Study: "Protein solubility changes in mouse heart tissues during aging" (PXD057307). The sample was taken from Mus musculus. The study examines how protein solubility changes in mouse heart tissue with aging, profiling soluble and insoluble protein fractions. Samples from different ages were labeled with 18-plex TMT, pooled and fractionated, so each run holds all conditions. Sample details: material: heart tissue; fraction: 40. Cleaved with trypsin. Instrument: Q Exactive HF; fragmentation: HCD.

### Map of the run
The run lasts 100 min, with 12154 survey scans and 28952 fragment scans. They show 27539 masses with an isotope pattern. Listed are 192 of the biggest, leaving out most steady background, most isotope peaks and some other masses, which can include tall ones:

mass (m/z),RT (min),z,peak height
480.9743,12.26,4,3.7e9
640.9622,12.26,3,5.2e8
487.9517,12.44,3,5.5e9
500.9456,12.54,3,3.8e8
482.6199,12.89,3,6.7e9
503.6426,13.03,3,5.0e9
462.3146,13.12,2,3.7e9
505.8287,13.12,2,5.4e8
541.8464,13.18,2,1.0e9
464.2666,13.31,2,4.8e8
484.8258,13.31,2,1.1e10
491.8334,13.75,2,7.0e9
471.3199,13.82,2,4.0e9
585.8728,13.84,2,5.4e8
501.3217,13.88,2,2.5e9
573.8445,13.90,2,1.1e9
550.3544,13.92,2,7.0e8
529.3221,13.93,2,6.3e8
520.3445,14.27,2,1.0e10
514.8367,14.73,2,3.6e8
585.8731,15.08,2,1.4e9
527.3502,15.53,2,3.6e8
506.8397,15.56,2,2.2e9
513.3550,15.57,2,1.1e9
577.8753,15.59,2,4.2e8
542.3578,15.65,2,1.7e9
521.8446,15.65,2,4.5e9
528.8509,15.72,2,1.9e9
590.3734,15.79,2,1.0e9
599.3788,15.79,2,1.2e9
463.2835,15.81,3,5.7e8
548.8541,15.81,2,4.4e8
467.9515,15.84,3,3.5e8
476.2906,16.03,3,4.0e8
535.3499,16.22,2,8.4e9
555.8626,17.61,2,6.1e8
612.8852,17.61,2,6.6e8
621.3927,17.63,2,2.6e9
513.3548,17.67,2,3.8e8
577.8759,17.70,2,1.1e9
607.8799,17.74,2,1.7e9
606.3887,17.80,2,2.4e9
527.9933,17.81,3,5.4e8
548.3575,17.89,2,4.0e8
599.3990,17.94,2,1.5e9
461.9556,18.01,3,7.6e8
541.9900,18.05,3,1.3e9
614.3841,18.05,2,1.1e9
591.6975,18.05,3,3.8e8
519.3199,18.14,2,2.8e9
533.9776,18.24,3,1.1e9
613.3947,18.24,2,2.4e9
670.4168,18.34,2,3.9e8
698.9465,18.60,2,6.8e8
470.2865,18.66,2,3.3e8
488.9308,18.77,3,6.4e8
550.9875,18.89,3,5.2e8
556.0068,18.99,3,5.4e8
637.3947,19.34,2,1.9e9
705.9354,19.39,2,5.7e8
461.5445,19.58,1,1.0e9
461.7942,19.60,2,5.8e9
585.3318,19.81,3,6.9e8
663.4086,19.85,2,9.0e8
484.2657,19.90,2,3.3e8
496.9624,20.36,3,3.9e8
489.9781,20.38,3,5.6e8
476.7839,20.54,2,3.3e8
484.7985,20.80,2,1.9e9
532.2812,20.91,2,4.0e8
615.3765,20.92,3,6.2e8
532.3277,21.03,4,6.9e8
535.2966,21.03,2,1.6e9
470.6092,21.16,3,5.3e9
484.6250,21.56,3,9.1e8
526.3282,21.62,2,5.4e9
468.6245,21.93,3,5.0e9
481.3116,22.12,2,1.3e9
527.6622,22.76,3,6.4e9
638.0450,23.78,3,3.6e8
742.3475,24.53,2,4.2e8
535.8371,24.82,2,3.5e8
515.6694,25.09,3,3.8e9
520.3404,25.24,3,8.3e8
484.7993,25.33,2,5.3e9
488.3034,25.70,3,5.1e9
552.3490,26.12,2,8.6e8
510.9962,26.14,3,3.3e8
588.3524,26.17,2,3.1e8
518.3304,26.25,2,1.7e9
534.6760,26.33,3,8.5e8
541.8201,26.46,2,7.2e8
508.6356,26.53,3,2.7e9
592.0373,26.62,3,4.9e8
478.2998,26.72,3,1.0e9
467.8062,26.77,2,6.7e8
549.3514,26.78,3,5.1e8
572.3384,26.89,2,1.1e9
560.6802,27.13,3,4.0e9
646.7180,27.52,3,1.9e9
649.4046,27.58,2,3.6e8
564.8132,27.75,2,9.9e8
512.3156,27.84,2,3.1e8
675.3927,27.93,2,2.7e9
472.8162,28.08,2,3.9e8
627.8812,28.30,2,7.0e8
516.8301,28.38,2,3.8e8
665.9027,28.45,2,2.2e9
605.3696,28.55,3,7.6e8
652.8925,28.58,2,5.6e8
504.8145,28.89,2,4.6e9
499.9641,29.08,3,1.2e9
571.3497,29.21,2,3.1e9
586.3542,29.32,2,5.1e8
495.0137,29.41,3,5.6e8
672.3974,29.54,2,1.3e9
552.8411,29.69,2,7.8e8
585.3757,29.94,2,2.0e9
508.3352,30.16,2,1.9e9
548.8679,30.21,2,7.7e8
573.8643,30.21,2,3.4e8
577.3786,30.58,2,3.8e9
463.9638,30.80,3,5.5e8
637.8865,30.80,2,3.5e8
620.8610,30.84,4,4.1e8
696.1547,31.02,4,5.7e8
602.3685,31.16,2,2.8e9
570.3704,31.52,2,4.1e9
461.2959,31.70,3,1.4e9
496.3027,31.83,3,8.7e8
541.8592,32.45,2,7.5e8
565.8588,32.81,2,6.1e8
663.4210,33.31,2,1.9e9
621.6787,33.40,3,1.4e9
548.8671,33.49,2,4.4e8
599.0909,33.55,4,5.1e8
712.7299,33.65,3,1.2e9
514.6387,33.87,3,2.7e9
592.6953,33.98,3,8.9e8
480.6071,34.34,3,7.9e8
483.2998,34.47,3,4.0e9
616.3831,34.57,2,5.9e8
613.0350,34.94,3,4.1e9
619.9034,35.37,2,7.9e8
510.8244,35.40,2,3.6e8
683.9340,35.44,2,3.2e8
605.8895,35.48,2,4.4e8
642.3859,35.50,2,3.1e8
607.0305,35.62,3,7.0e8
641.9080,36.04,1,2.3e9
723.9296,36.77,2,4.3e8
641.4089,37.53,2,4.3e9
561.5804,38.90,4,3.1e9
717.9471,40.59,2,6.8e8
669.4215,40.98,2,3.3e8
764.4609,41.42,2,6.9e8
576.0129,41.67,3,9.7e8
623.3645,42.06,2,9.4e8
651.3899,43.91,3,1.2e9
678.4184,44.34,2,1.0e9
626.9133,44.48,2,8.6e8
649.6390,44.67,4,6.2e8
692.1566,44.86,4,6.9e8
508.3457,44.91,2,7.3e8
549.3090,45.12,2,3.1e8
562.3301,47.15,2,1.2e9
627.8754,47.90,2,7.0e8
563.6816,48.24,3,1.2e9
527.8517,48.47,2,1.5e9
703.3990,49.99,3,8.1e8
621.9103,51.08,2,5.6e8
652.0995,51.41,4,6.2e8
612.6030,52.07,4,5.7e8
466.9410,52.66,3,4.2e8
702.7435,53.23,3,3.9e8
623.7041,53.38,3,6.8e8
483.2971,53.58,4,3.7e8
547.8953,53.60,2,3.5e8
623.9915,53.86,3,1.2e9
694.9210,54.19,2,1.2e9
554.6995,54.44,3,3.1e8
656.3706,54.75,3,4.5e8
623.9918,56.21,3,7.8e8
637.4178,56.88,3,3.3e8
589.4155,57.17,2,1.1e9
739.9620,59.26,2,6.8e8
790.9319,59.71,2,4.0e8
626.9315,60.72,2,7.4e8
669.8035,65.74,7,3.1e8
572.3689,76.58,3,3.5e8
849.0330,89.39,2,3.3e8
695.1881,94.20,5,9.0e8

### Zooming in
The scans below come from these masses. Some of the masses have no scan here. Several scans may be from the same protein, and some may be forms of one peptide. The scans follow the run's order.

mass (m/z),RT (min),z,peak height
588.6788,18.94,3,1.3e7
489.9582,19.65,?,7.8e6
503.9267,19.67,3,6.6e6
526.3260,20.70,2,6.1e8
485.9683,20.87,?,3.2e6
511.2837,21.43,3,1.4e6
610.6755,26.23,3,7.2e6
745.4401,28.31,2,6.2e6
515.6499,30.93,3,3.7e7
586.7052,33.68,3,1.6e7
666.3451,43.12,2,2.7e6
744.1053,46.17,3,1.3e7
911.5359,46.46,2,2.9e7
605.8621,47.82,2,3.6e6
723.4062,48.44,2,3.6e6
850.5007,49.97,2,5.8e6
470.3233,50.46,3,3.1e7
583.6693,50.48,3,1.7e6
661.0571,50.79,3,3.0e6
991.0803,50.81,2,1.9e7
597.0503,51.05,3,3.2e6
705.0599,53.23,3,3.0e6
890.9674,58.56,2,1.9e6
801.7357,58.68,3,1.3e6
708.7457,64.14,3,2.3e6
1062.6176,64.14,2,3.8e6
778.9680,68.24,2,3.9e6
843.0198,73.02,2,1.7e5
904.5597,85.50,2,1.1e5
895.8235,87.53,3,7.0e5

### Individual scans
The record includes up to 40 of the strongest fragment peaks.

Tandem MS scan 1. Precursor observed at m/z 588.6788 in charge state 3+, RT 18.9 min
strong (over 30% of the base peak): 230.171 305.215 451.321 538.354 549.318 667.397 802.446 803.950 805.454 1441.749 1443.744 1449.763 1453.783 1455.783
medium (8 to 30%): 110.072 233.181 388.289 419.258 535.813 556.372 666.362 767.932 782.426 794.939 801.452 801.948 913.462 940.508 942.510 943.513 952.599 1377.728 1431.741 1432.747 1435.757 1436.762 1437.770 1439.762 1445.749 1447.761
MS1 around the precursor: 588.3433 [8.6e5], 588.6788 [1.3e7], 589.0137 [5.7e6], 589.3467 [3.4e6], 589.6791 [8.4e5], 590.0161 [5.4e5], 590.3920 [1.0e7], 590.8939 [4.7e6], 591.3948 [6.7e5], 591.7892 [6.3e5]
Matched peaks: 451.32 (y1 +K(+304.21)); 538.35 (y2 +S); 667.40 (y3 +E); 782.43 (y4 +D); 913.46 (y5 +M); 419.26 (b1 +(+304.21)-N); 549.32 (b4²⁺ +K(+304.21)MD); 305.22 (intact tag)
Potential peptides:
#1 (+304.21)-NK(+304.21)MDESK(+304.21) [confident]
Protein: Talin-1 (Tln1, P26039)

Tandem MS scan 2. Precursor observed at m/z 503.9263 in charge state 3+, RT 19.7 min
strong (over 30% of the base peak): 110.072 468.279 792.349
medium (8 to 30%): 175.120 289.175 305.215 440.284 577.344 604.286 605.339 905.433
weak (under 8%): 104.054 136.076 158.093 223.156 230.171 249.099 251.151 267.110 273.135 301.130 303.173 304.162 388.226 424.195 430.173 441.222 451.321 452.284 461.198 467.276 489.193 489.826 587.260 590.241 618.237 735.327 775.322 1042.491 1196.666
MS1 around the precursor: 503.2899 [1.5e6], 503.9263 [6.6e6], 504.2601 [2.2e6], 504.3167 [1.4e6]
Matched peaks: 175.12 (y1 +R); 304.16 (y2 +E); 441.22 (y3 +H); 604.29 (y4 +Y); 735.33 (y5 +M); 792.35 (y6 +G); 905.43 (y7 +L); 1042.49 (y8 +H); 468.28 (b1 +(+304.21)-Y); 605.34 (b2 +H); 303.17 (b2²⁺); 388.23 (b4²⁺ +LG); 158.09 (y1-NH3); 424.20 (y3-NH3); 587.26 (y4-NH3); 775.32 (y6-NH3); 440.28 (a1); 577.34 (a2); 223.16 (int HL-CO); 249.10 (int HE-H2O); 251.15 (int HL); 267.11 (int HE); 273.14 (int YH-CO); 301.13 (int YH); 430.17 (int YHE); 489.19 (int GMYH); 104.05 (imm M); 110.07 (imm H); 136.08 (imm Y); 305.22 (intact tag)
Potential peptides:
#1 (+304.21)-YHLGMYHER [confident]
Protein: 2-oxoglutarate dehydrogenase-like, mitochondrial (Ogdhl, B2RXT3)

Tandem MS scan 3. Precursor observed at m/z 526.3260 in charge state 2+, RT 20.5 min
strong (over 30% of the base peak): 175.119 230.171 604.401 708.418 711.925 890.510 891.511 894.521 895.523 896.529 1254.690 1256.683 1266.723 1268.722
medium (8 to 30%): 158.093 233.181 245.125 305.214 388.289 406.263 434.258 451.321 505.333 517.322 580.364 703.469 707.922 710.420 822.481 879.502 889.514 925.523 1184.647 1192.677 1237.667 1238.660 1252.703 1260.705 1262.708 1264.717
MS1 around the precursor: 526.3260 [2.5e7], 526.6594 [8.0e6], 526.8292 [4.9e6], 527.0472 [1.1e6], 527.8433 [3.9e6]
Matched peaks: 175.12 (y1 +R); 505.33 (b2 +(+304.21)-SL); 604.40 (b3 +V); 703.47 (b4 +V); 158.09 (y1-NH3); 245.13 (y2-NH3); 517.32 (precursor-H2O²⁺); 305.21 (intact tag)
Potential peptides:
#1 (+304.21)-SLVVSSR [fairly confident]
Protein: Coenzyme Q-binding protein COQ10 homolog B, mitochondrial (Coq10a, E9Q3H6)

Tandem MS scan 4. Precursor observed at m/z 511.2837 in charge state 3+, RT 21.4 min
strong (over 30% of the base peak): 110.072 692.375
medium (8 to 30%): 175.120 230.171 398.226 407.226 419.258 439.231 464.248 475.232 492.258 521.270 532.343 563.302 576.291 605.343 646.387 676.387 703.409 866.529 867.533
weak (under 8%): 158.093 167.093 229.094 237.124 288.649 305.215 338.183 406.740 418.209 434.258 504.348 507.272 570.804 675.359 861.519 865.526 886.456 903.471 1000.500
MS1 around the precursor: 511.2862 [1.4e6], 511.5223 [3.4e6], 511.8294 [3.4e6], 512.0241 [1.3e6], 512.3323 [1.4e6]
Matched peaks: 175.12 (y1 +R); 338.18 (y2 +Y); 492.26 (y4 +GP); 605.34 (y5 +I); 692.38 (y6 +S); 886.46 (y8 +GH); 1000.50 (y9 +N); 419.26 (b1 +(+304.21)-N); 532.34 (b2 +L); 646.39 (b3 +N); 703.41 (b4 +G); 464.25 (b6²⁺ +HS); 158.09 (y1-NH3); 418.21 (y3-NH3); 475.23 (y4-NH3); 504.35 (a2); 110.07 (imm H); 305.22 (intact tag)
Potential peptides:
#1 (+304.21)-NLNGHSIGPYR [confident]
Protein: Methionine aminopeptidase 2 (Metap2, O08663)

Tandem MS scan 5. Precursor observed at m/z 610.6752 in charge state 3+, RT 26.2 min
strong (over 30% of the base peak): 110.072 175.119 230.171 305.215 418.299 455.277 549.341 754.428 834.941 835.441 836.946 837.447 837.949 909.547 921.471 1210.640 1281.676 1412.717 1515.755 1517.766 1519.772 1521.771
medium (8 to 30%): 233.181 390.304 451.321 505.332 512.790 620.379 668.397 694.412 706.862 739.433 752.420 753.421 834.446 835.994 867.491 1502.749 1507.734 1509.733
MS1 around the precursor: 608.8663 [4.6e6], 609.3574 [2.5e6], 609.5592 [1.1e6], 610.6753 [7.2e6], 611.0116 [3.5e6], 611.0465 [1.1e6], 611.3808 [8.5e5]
Matched peaks: 175.12 (y1 +R); 909.55 (y6); 455.28 (y6²⁺); 512.79 (y7²⁺ +D); 1210.64 (y9 +GE); 1281.68 (y10 +A); 1412.72 (y11 +M); 706.86 (y11²⁺); 418.30 (b1 +(+304.21)-L); 549.34 (b2 +M); 620.38 (b3 +A); 921.47 (b6 +GED); 390.30 (a1); 305.22 (intact tag)
Potential peptides:
#1 (+304.21)-LMAGEDASGSK(+304.21)R [confident]
Protein: Zinc finger FYVE domain-containing protein 21 (Zfyve21, Q8VCM3)

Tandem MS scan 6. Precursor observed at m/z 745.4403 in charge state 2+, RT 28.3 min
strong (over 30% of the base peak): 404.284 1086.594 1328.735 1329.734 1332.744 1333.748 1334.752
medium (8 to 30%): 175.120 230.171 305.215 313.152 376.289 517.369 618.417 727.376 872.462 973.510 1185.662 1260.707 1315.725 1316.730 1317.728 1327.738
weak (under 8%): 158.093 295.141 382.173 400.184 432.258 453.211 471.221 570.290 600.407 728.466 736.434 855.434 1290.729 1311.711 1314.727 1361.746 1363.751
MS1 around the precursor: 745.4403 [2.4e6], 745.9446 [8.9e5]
Matched peaks: 175.12 (y1 +R); 432.26 (y4 +SAV); 872.46 (y8); 973.51 (y9 +T); 1086.59 (y10 +L); 404.28 (b1 +(+304.21)-V); 517.37 (b2 +L); 618.42 (b3 +T); 158.09 (y1-NH3); 727.38 (y7-NH3); 855.43 (y8-NH3); 600.41 (b3-H2O); 728.47 (b4-H2O); 376.29 (a1); 736.43 (precursor-H2O²⁺); 295.14 (int QPS-H2O); 313.15 (int QPS); 400.18 (int PSQS); 471.22 (int PSQSA); 570.29 (int PSQSAV); 305.22 (intact tag)
Potential peptides:
#1 (+304.21)-VLTQPSQSAVR [confident]
Protein: Conserved oligomeric Golgi complex subunit 5 (Cog5, Q8C0L8)

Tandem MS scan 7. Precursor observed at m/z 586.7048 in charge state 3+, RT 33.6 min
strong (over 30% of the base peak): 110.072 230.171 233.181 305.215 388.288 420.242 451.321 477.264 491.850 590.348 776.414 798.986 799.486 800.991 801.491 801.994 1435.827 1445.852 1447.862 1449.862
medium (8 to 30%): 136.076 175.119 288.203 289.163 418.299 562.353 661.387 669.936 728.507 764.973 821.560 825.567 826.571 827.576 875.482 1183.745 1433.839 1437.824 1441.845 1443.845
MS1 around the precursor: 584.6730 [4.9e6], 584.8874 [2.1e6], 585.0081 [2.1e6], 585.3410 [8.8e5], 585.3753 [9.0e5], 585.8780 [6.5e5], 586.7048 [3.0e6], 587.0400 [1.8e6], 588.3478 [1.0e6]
Matched peaks: 451.32 (y1 +K(+304.21)); 491.85 (y3²⁺ +VK(+304.21)); 669.94 (y7²⁺); 420.24 (b1 +(+304.21)-D); 477.26 (b2 +G); 590.35 (b3 +I); 661.39 (b4 +A); 776.41 (b5 +D); 875.48 (b6 +V); 562.35 (a3); 305.22 (intact tag)
Potential peptides:
#1 (+304.21)-DGIADVK(+304.21)K(+304.21) [confident]
Protein: Protein SGT1 homolog (Sugt1, Q9CX34)

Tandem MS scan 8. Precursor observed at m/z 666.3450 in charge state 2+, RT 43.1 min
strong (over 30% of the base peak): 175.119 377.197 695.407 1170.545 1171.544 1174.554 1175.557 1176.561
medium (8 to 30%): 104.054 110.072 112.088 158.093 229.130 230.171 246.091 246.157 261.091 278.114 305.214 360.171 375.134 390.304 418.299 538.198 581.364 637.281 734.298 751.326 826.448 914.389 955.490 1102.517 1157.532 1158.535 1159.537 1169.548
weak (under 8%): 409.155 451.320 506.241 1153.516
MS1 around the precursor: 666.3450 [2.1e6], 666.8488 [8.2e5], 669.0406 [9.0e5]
Matched peaks: 175.12 (y1 +R); 246.16 (y2 +A); 377.20 (y3 +M); 506.24 (y4 +E); 637.28 (y5 +M); 751.33 (y6 +N); 914.39 (y7 +Y); 418.30 (b1 +(+304.21)-I); 581.36 (b2 +Y); 695.41 (b3 +N); 826.45 (b4 +M); 955.49 (b5 +E); 158.09 (y1-NH3); 229.13 (y2-NH3); 360.17 (y3-NH3); 734.30 (y6-NH3); 390.30 (a1); 246.09 (int NM); 261.09 (int ME); 278.11 (int YN); 375.13 (int NME); 409.16 (int YNM); 538.20 (int YNME); 104.05 (imm M); 112.09 (imm R-NH3); 305.21 (intact tag)
Potential peptides:
#1 (+304.21)-IYNMEMAR [confident]
Protein: Small ribosomal subunit protein bS21m (Mrps21, P58059)

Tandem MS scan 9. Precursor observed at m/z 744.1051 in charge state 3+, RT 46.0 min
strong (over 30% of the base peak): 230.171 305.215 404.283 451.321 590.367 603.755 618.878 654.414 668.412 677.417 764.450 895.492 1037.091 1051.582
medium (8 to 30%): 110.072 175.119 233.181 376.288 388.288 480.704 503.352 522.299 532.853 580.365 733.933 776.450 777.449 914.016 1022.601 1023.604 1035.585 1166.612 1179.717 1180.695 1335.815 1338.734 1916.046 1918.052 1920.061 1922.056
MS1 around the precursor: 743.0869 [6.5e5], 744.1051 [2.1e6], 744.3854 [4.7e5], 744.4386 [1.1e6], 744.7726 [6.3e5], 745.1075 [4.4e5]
Matched peaks: 451.32 (y1 +K(+304.21)); 580.37 (y2 +E); 677.42 (y3 +P); 764.45 (y4 +S); 895.49 (y5 +M); 1051.58 (y7 +GV); 1166.61 (y8 +D); 914.02 (y11²⁺ +VK(+304.21)E); 404.28 (b1 +(+304.21)-V); 503.35 (b2 +V); 532.85 (b4²⁺ +K(+304.21)E); 1179.72 (b5 +D); 590.37 (b5²⁺); 618.88 (b6²⁺ +G); 1335.82 (b7 +V); 668.41 (b7²⁺); 733.93 (b8²⁺ +M); 777.45 (b9²⁺ +S); 376.29 (a1); 776.45 (int VK(+304.21)ED); 305.22 (intact tag)
Potential peptides:
#1 (+304.21)-VVK(+304.21)EDGVMSPEK(+304.21) [confident]
Protein: Reticulon-4 (Rtn4, Q99P72)

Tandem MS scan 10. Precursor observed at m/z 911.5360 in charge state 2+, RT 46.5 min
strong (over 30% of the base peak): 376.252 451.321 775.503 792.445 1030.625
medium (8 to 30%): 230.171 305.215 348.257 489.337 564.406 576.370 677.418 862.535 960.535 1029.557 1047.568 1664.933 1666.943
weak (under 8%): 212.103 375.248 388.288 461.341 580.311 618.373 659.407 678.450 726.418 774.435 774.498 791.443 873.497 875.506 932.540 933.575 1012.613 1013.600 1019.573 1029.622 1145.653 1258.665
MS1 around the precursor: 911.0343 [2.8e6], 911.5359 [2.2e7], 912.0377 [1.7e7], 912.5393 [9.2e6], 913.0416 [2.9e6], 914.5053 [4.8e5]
Matched peaks: 451.32 (y1 +K(+304.21)); 564.41 (y2 +L); 678.45 (y3 +N); 775.50 (y4 +P); 862.54 (y5 +S); 933.58 (y6 +A); 1030.63 (y7 +P); 1145.65 (y8 +D); 376.25 (b1 +(+304.21)-A); 489.34 (b2 +L); 576.37 (b3 +S); 677.42 (b4 +T); 792.45 (b5 +D); 960.54 (b7 +PA); 1047.57 (b8 +S); 1258.67 (b10 +PN); 1012.61 (y7-H2O); 1013.60 (y7-NH3); 659.41 (b4-H2O); 774.44 (b5-H2O); 1029.56 (b8-H2O); 348.26 (a1); 461.34 (a2); 932.54 (a7); 1019.57 (a8); 212.10 (int PN); 580.31 (int PASPNL); 305.22 (intact tag)
Potential peptides:
#1 (+304.21)-ALSTDPASPNLK(+304.21) [confident]
Protein: Talin-1 (Tln1, P26039)

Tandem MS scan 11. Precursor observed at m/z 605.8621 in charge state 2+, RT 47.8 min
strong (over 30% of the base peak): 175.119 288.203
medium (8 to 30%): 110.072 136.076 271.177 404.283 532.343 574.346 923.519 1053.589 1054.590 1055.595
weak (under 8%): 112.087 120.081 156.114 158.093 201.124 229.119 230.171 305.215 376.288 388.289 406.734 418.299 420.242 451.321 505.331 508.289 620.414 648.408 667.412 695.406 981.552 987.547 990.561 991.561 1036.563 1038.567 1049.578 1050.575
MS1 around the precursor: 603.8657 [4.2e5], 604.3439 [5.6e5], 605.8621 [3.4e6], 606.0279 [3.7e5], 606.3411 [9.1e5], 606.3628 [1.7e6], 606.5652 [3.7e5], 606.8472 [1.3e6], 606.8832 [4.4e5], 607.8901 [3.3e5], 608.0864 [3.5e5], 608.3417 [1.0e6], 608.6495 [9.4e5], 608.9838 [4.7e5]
Matched peaks: 175.12 (y1 +R); 288.20 (y2 +L); 404.28 (b1 +(+304.21)-V); 532.34 (b2 +Q); 695.41 (b3 +Y); 923.52 (b5 +ID); 158.09 (y1-NH3); 271.18 (y2-NH3); 376.29 (a1); 667.41 (a3); 201.12 (int ID-CO); 229.12 (int ID); 112.09 (imm R-NH3); 136.08 (imm Y); 305.22 (intact tag)
Potential peptides:
#1 (+304.21)-VQYIDLR [fairly confident]
Protein: Uncharacterized aarF domain-containing protein kinase 5 (Adck5, Q80V03)

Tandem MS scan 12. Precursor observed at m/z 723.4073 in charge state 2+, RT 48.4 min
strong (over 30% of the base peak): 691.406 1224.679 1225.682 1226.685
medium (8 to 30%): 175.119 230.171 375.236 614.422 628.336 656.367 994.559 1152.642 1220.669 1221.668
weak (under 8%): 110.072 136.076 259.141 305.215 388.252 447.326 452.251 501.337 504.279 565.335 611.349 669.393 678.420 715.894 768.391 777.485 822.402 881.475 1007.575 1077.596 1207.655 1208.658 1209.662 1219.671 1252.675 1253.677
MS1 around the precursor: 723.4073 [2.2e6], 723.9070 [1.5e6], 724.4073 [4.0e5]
Matched peaks: 175.12 (y1 +R); 375.24 (y3 +VT); 504.28 (y4 +E); 768.39 (y6 +YT); 881.48 (y7 +L); 994.56 (y8 +L); 452.25 (b1 +(+304.21)-M(+15.99)); 565.34 (b2 +L); 678.42 (b3 +L); 259.14 (y2-NH3); 501.34 (b2-CH4SO); 614.42 (b3-CH4SO); 777.49 (b4-CH4SO); 1007.58 (b6-CH4SO); 1152.64 (b7-H2O); 1253.68 (b8-H2O); 691.41 (precursor-CH4SO²⁺); 136.08 (imm Y); 305.22 (intact tag)
Potential peptides:
#1 (+304.21)-M(+15.99)LLYTEVTR [confident]
Protein: Rab GDP dissociation inhibitor alpha (Gdi1, P50396)

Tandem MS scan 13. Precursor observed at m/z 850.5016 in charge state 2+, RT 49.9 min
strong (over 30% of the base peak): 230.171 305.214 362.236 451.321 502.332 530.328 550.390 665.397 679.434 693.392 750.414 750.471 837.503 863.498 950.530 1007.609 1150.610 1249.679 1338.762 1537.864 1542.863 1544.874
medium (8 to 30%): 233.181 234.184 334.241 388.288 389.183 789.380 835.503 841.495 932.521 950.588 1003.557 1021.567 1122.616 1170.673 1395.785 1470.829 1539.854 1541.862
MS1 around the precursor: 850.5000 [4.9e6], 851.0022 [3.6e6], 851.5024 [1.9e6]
Matched peaks: 451.32 (y1 +K(+304.21)); 550.39 (y2 +V); 679.43 (y3 +E); 750.47 (y4 +A); 837.50 (y5 +S); 950.59 (y6 +L); 1007.61 (y7 +G); 1170.67 (y8 +Y); 1338.76 (y10 +PA); 362.24 (b1 +(+304.21)-G); 530.33 (b3 +PA); 693.39 (b4 +Y); 750.41 (b5 +G); 863.50 (b6 +L); 950.53 (b7 +S); 1021.57 (b8 +A); 1150.61 (b9 +E); 1249.68 (b10 +V); 932.52 (b7-H2O); 1003.56 (b8-H2O); 334.24 (a1); 502.33 (a3); 665.40 (a4); 835.50 (a6); 1122.62 (a9); 841.50 (precursor-H2O²⁺); 389.18 (int PAYG); 305.21 (intact tag)
Potential peptides:
#1 (+304.21)-GPAYGLSAEVK(+304.21) [confident]
Protein: Calponin-1 (Cnn1, Q08091)

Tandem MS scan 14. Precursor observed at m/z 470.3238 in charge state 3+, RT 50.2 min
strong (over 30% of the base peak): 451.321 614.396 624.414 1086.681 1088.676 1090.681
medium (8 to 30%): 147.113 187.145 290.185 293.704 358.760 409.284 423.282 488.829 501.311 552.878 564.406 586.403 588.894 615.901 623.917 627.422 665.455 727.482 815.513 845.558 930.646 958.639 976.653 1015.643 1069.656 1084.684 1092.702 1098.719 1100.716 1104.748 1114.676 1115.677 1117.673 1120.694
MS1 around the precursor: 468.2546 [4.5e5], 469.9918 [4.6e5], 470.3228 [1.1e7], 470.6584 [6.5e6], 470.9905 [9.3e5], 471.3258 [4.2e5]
Matched peaks: 451.32 (y1 +K(+304.21)); 564.41 (y2 +L); 665.46 (y3 +T); 845.56 (b5); 423.28 (b5²⁺); 958.64 (b6 +L); 501.31 (b2-NH3); 614.40 (b3-NH3); 727.48 (b4-NH3); 930.65 (a6)
Potential peptides:
#1 (+304.21)-RGILTLK(+304.21) [fairly confident]
Protein: Actin, cytoplasmic 2 (Actg1, P63260) (or a close relative)

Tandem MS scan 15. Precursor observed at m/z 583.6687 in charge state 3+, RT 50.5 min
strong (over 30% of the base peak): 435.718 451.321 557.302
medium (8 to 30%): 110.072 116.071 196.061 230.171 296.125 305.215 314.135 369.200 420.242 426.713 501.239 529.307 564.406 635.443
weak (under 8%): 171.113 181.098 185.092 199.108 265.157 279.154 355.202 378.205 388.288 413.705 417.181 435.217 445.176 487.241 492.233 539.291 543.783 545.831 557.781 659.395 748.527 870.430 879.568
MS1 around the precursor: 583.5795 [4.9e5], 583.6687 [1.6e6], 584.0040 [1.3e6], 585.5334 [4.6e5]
Matched peaks: 451.32 (y1 +K(+304.21)); 564.41 (y2 +L); 635.44 (y3 +A); 748.53 (y4 +L); 879.57 (y5 +M); 420.24 (b1 +(+304.21)-D); 557.30 (b2 +H); 279.15 (b2²⁺); 378.21 (b4²⁺ +PT); 870.43 (b5 +D); 435.72 (b5²⁺); 501.24 (b6²⁺ +M); 557.78 (b7²⁺ +L); 539.29 (b2-H2O); 369.20 (b4-H2O²⁺); 426.71 (b5-H2O²⁺); 492.23 (b6-H2O²⁺); 529.31 (a2); 171.11 (int PT-CO); 181.10 (int PT-H2O); 199.11 (int PT); 296.13 (int PTD-H2O); 314.14 (int PTD); 445.18 (int PTDM); 110.07 (imm H); 305.22 (intact tag)
Potential peptides:
#1 (+304.21)-DHPTDMLALK(+304.21) [confident]
Protein: Tetratricopeptide repeat protein 38 (Ttc38, A3KMP2)

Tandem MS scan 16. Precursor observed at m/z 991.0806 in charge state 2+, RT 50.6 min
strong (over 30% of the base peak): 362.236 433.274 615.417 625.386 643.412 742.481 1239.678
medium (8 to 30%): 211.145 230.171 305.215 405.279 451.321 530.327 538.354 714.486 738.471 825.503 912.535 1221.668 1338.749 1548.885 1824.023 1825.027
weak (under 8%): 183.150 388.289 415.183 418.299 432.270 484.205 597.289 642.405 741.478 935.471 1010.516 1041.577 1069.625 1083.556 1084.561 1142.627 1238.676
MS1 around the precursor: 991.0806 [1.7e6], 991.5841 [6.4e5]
Matched peaks: 451.32 (y1 +K(+304.21)); 538.35 (y2 +S); 625.39 (y3 +S); 738.47 (y4 +I); 825.50 (y5 +S); 912.54 (y6 +S); 1041.58 (y7 +E); 1142.63 (y8 +T); 1239.68 (y9 +P); 1338.75 (y10 +V); 1548.89 (y12 +PI); 362.24 (b1 +(+304.21)-G); 433.27 (b2 +A); 530.33 (b3 +P); 643.41 (b4 +I); 742.48 (b5 +V); 1069.63 (b8 +PTE); 1221.67 (y9-H2O); 405.28 (a2); 615.42 (a4); 714.49 (a5); 183.15 (int PI-CO); 211.15 (int PI); 415.18 (int PTES); 305.22 (intact tag)
Potential peptides:
#1 (+304.21)-GAPIVPTESSISSK(+304.21) [confident]
Protein: Nascent polypeptide-associated complex subunit alpha, muscle-specific form (Naca, P70670)

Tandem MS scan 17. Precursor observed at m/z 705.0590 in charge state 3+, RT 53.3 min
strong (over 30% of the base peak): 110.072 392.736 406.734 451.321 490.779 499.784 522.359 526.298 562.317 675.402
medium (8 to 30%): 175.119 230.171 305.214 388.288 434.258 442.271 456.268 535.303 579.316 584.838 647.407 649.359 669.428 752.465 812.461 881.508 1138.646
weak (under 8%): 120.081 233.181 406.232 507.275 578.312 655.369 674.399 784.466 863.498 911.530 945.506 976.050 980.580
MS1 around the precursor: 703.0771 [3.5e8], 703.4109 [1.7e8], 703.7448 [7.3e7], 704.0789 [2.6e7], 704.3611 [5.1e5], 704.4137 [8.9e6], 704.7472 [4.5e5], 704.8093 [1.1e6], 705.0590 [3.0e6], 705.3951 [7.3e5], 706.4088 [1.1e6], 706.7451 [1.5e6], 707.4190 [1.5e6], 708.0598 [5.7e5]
Matched peaks: 451.32 (y1 +K(+304.21)); 522.36 (y2 +A); 669.43 (y3 +F); 945.51 (y5 +EM(+15.99)); 434.26 (b1 +(+304.21)-E); 562.32 (b2 +Q); 675.40 (b3 +L); 812.46 (b4 +H); 406.73 (b4²⁺); 911.53 (b5 +V); 456.27 (b5²⁺); 499.78 (b6²⁺ +S); 535.30 (b7²⁺ +A); 584.84 (b8²⁺ +V); 649.36 (b9²⁺ +E); 752.47 (y4-CH4SO); 881.51 (y5-CH4SO); 980.58 (y6-CH4SO); 1138.65 (y8-CH4SO); 490.78 (b6-H2O²⁺); 526.30 (b7-H2O²⁺); 647.41 (a3); 784.47 (a4); 110.07 (imm H); 120.08 (imm F); 305.21 (intact tag)
Potential peptides:
#1 (+304.21)-EQLHVSAVEM(+15.99)FAK(+304.21) [confident]
Protein: Tetratricopeptide repeat protein 38 (Ttc38, A3KMP2)

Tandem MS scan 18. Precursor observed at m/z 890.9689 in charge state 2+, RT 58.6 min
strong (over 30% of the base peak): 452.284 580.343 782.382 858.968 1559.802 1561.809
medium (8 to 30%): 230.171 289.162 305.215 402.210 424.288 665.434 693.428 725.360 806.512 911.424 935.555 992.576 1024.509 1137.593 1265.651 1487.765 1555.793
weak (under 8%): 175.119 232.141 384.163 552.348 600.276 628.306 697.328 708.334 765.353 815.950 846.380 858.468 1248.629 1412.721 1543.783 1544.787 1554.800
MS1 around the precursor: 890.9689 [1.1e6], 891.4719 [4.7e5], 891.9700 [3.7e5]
Matched peaks: 175.12 (y1 +R); 232.14 (y2 +G); 846.38 (y8); 452.28 (b1 +(+304.21)-F); 580.34 (b2 +Q); 693.43 (b3 +I); 806.51 (b4 +L); 935.56 (b5 +E); 992.58 (b6 +G); 402.21 (y4-CH4SO); 628.31 (y6-CH4SO); 725.36 (y7-CH4SO); 782.38 (y8-CH4SO); 911.42 (y9-CH4SO); 1024.51 (y10-CH4SO); 1137.59 (y11-CH4SO); 1265.65 (y12-CH4SO); 424.29 (a1); 552.35 (a2); 665.43 (a3); 858.97 (precursor-CH4SO²⁺); 305.22 (intact tag)
Potential peptides:
#1 (+304.21)-FQILEGPPESM(+15.99)GR [confident]
Protein: Rab GDP dissociation inhibitor alpha (Gdi1, P50396)

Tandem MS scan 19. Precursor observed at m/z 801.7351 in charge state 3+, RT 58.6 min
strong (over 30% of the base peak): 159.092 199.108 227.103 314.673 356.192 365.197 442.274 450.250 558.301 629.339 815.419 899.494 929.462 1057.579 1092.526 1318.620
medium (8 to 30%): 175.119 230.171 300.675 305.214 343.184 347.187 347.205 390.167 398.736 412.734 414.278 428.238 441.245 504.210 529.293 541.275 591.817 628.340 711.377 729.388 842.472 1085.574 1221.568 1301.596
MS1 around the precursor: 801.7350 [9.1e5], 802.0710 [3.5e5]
Matched peaks: 175.12 (y1 +R); 347.21 (y3 +TA); 558.30 (y5 +PN); 629.34 (y6 +A); 815.42 (y7 +W); 929.46 (y8 +N); 1092.53 (y9 +Y); 1221.57 (y10 +E); 1318.62 (y11 +P); 442.27 (b1 +(+304.21)-H); 628.34 (b3 +GE); 314.67 (b3²⁺); 729.39 (b4 +T); 365.20 (b4²⁺); 842.47 (b5 +L); 899.49 (b6 +G); 450.25 (b6²⁺); 1085.57 (b7 +W); 591.82 (b8²⁺ +P); 541.28 (y5-NH3); 1301.60 (y11-NH3); 711.38 (b4-H2O); 356.19 (b4-H2O²⁺); 412.73 (b5-H2O²⁺); 441.25 (b6-H2O²⁺); 414.28 (a1); 1057.58 (a7); 199.11 (int PE-CO); 227.10 (int PE); 390.17 (int PEY); 504.21 (int PEYN); 159.09 (imm W); 305.21 (intact tag)
Potential peptides:
#1 (+304.21)-HGETLGWPEYNWAPNTAR [confident]
Protein: Angiotensin-converting enzyme (Ace, P09470)

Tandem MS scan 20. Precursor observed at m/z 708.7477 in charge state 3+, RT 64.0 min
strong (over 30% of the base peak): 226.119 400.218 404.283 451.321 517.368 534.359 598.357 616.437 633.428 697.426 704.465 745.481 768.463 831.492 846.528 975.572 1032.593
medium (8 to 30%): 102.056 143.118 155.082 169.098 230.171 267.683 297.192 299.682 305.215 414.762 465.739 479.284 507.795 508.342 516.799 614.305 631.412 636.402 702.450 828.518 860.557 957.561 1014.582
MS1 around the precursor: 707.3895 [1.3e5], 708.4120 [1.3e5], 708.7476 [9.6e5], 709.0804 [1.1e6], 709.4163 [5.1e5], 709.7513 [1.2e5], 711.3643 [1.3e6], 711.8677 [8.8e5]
Matched peaks: 451.32 (y1 +K(+304.21)); 598.36 (y2 +M(+15.99)); 299.68 (y2²⁺); 697.43 (y3 +V); 768.46 (y4 +A); 404.28 (b1 +(+304.21)-V); 517.37 (b2 +L); 616.44 (b3 +V); 745.48 (b4 +E); 846.53 (b5 +T); 975.57 (b6 +E); 1032.59 (b7 +G); 534.36 (y2-CH4SO); 267.68 (y2-CH4SO²⁺); 633.43 (y3-CH4SO); 704.47 (y4-CH4SO); 860.56 (y6-CH4SO); 828.52 (b5-H2O); 957.56 (b6-H2O); 1014.58 (b7-H2O); 155.08 (int GP); 169.10 (int PA); 226.12 (int GPA); 102.06 (imm E); 305.22 (intact tag)
Potential peptides:
#1 (+304.21)-VLVETEGPAGVAVM(+15.99)K(+304.21) [confident]
Protein: Enoyl-CoA delta isomerase 1, mitochondrial (Eci1, P42125)

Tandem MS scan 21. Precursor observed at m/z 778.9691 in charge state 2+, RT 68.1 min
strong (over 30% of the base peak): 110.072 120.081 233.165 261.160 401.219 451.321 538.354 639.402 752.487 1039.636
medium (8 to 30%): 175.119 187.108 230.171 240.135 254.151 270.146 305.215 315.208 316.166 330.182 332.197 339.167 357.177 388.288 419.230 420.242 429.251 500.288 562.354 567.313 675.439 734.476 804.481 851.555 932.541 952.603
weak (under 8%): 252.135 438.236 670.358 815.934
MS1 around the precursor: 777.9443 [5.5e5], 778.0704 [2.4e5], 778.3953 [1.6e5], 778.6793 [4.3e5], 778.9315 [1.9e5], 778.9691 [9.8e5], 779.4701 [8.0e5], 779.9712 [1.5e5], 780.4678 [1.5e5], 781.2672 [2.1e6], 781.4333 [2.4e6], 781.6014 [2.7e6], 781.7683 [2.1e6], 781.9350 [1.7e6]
Matched peaks: no assignments
Potential peptides: unidentified

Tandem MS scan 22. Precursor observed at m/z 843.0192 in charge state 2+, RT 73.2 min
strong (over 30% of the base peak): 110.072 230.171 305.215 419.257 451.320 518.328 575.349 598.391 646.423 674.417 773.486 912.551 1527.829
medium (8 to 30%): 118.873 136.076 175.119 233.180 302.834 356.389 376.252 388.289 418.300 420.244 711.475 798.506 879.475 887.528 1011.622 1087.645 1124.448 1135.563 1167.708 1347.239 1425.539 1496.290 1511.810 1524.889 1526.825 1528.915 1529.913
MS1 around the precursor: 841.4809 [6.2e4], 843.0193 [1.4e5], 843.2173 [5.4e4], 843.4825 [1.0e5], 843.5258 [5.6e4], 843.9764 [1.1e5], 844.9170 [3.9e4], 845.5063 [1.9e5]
Matched peaks: 451.32 (y1 +K(+304.21)); 598.39 (y2 +F); 711.48 (y3 +L); 798.51 (y4 +S); 912.55 (y5 +N); 1011.62 (y6 +V); 1167.71 (y8 +GV); 419.26 (b1 +(+304.21)-N); 518.33 (b2 +V); 575.35 (b3 +G); 674.42 (b4 +V); 773.49 (b5 +V); 887.53 (b6 +N); 1087.65 (b8 +SL); 646.42 (a4); 305.22 (intact tag)
Potential peptides:
#1 (+304.21)-NVGVVNSLFK(+304.21) [confident]
Protein: Conserved oligomeric Golgi complex subunit 5 (Cog5, Q8C0L8)

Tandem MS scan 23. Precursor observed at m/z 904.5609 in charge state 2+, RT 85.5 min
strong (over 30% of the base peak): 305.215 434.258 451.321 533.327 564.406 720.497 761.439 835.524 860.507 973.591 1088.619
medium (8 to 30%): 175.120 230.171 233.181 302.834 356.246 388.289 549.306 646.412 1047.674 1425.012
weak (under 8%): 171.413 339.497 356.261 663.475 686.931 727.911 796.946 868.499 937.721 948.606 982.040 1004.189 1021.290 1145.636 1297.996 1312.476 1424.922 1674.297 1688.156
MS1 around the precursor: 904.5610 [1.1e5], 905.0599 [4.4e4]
Matched peaks: 451.32 (y1 +K(+304.21)); 564.41 (y2 +L); 663.48 (y3 +V); 720.50 (y4 +G); 835.52 (y5 +D); 948.61 (y6 +L); 1047.67 (y7 +V); 434.26 (b1 +(+304.21)-E); 533.33 (b2 +V); 646.41 (b3 +L); 761.44 (b4 +D); 860.51 (b5 +V); 973.59 (b6 +L); 1088.62 (b7 +D); 1145.64 (b8 +G); 305.22 (intact tag)
Potential peptides:
#1 (+304.21)-EVLDVLDGVLK(+304.21) [confident]
Protein: Small ribosomal subunit protein mS27 (Mrps27, Q8BK72)

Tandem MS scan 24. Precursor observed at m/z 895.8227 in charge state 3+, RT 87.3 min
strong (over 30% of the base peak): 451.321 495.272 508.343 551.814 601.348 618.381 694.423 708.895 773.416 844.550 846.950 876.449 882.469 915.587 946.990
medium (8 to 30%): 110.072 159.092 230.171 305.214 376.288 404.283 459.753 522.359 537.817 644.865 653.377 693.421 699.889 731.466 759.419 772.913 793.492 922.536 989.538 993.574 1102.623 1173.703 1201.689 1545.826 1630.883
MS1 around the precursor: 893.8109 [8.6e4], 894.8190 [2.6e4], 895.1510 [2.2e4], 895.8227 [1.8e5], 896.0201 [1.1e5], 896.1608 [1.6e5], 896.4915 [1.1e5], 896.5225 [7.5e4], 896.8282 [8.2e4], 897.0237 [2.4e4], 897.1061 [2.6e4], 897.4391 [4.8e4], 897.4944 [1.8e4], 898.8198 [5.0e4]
Matched peaks: 451.32 (y1 +K(+304.21)); 508.34 (y2 +G); 694.42 (y3 +W); 793.49 (y4 +V); 922.54 (y5 +E); 993.57 (y6 +A); 459.75 (b5²⁺); 989.54 (b6 +A); 495.27 (b6²⁺); 1102.62 (b7 +L); 551.81 (b7²⁺); 1201.69 (b8 +V); 601.35 (b8²⁺); 644.87 (b9²⁺ +S); 708.90 (b10²⁺ +Q); 1545.83 (b11 +E); 773.42 (b11²⁺); 846.95 (b12²⁺ +F); 882.47 (b13²⁺ +A); 946.99 (b14²⁺ +E); 699.89 (b10-H2O²⁺); 159.09 (imm W); 305.21 (intact tag)
Potential peptides:
#1 (+304.21)-RQEEAALVSQEFAEVWGK(+304.21) [confident]
Protein: Angiotensin-converting enzyme (Ace, P09470)

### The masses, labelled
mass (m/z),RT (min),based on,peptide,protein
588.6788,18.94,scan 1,(+304.21)-NK(+304.21)MDESK(+304.21),Tln1
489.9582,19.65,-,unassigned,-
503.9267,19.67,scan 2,(+304.21)-YHLGMYHER,Ogdhl
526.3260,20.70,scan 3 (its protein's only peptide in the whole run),(+304.21)-SLVVSSR,Coq10a (rests on one peptide)
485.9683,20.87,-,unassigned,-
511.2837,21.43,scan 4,(+304.21)-NLNGHSIGPYR,Metap2
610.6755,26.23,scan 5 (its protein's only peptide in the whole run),(+304.21)-LMAGEDASGSK(+304.21)R,Zfyve21 (rests on one peptide)
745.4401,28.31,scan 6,(+304.21)-VLTQPSQSAVR,Cog5
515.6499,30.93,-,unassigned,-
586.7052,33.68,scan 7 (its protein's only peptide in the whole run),(+304.21)-DGIADVK(+304.21)K(+304.21),Sugt1 (rests on one peptide)
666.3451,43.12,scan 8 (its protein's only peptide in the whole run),(+304.21)-IYNMEMAR,Mrps21 (rests on one peptide)
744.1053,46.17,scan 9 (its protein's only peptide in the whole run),(+304.21)-VVK(+304.21)EDGVMSPEK(+304.21),Rtn4 (rests on one peptide)
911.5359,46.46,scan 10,(+304.21)-ALSTDPASPNLK(+304.21),Tln1
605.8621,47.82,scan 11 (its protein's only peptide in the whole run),(+304.21)-VQYIDLR,Adck5 (rests on one peptide)
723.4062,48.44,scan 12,(+304.21)-M(+15.99)LLYTEVTR,Gdi1
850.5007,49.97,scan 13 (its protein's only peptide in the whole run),(+304.21)-GPAYGLSAEVK(+304.21),Cnn1 (rests on one peptide)
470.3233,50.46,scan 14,(+304.21)-RGILTLK(+304.21),Actg1 (or a close relative)
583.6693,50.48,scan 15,(+304.21)-DHPTDMLALK(+304.21),Ttc38
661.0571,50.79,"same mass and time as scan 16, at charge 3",(+304.21)-GAPIVPTESSISSK(+304.21),Naca
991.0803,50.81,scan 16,(+304.21)-GAPIVPTESSISSK(+304.21),Naca
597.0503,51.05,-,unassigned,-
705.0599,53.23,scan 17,(+304.21)-EQLHVSAVEM(+15.99)FAK(+304.21),Ttc38
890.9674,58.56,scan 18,(+304.21)-FQILEGPPESM(+15.99)GR,Gdi1
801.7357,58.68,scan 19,(+304.21)-HGETLGWPEYNWAPNTAR,Ace
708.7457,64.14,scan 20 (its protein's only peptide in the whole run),(+304.21)-VLVETEGPAGVAVM(+15.99)K(+304.21),Eci1 (rests on one peptide)
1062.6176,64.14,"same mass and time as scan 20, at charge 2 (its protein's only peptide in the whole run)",(+304.21)-VLVETEGPAGVAVM(+15.99)K(+304.21),Eci1 (rests on one peptide)
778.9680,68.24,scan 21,unassigned,-
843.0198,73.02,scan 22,(+304.21)-NVGVVNSLFK(+304.21),Cog5
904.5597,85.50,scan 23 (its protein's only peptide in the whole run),(+304.21)-EVLDVLDGVLK(+304.21),Mrps27 (rests on one peptide)
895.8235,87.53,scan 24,(+304.21)-RQEEAALVSQEFAEVWGK(+304.21),Ace

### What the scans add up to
- Scans 1 and 10: 2 peptides of Talin-1 (Tln1, P26039). These scans cover residues 534-540 and 1321-1332 of its 2541 residues.
- Scans 6 and 22: 2 peptides of Conserved oligomeric Golgi complex subunit 5 (Cog5, Q8C0L8). These scans cover residues 268-278 and 546-555 of its 829 residues.
- Scans 12 and 18: 2 peptides of Rab GDP dissociation inhibitor alpha (Gdi1, P50396). These scans cover residues 56-68 and 90-98 of its 447 residues.
- Scans 15 and 17: 2 peptides of Tetratricopeptide repeat protein 38 (Ttc38, A3KMP2). These scans cover residues 105-117 and 133-142 of its 465 residues.
- Scans 19 and 24: 2 peptides of Angiotensin-converting enzyme (Ace, P09470). These scans cover residues 87-104 and 1220-1237 of its 1312 residues.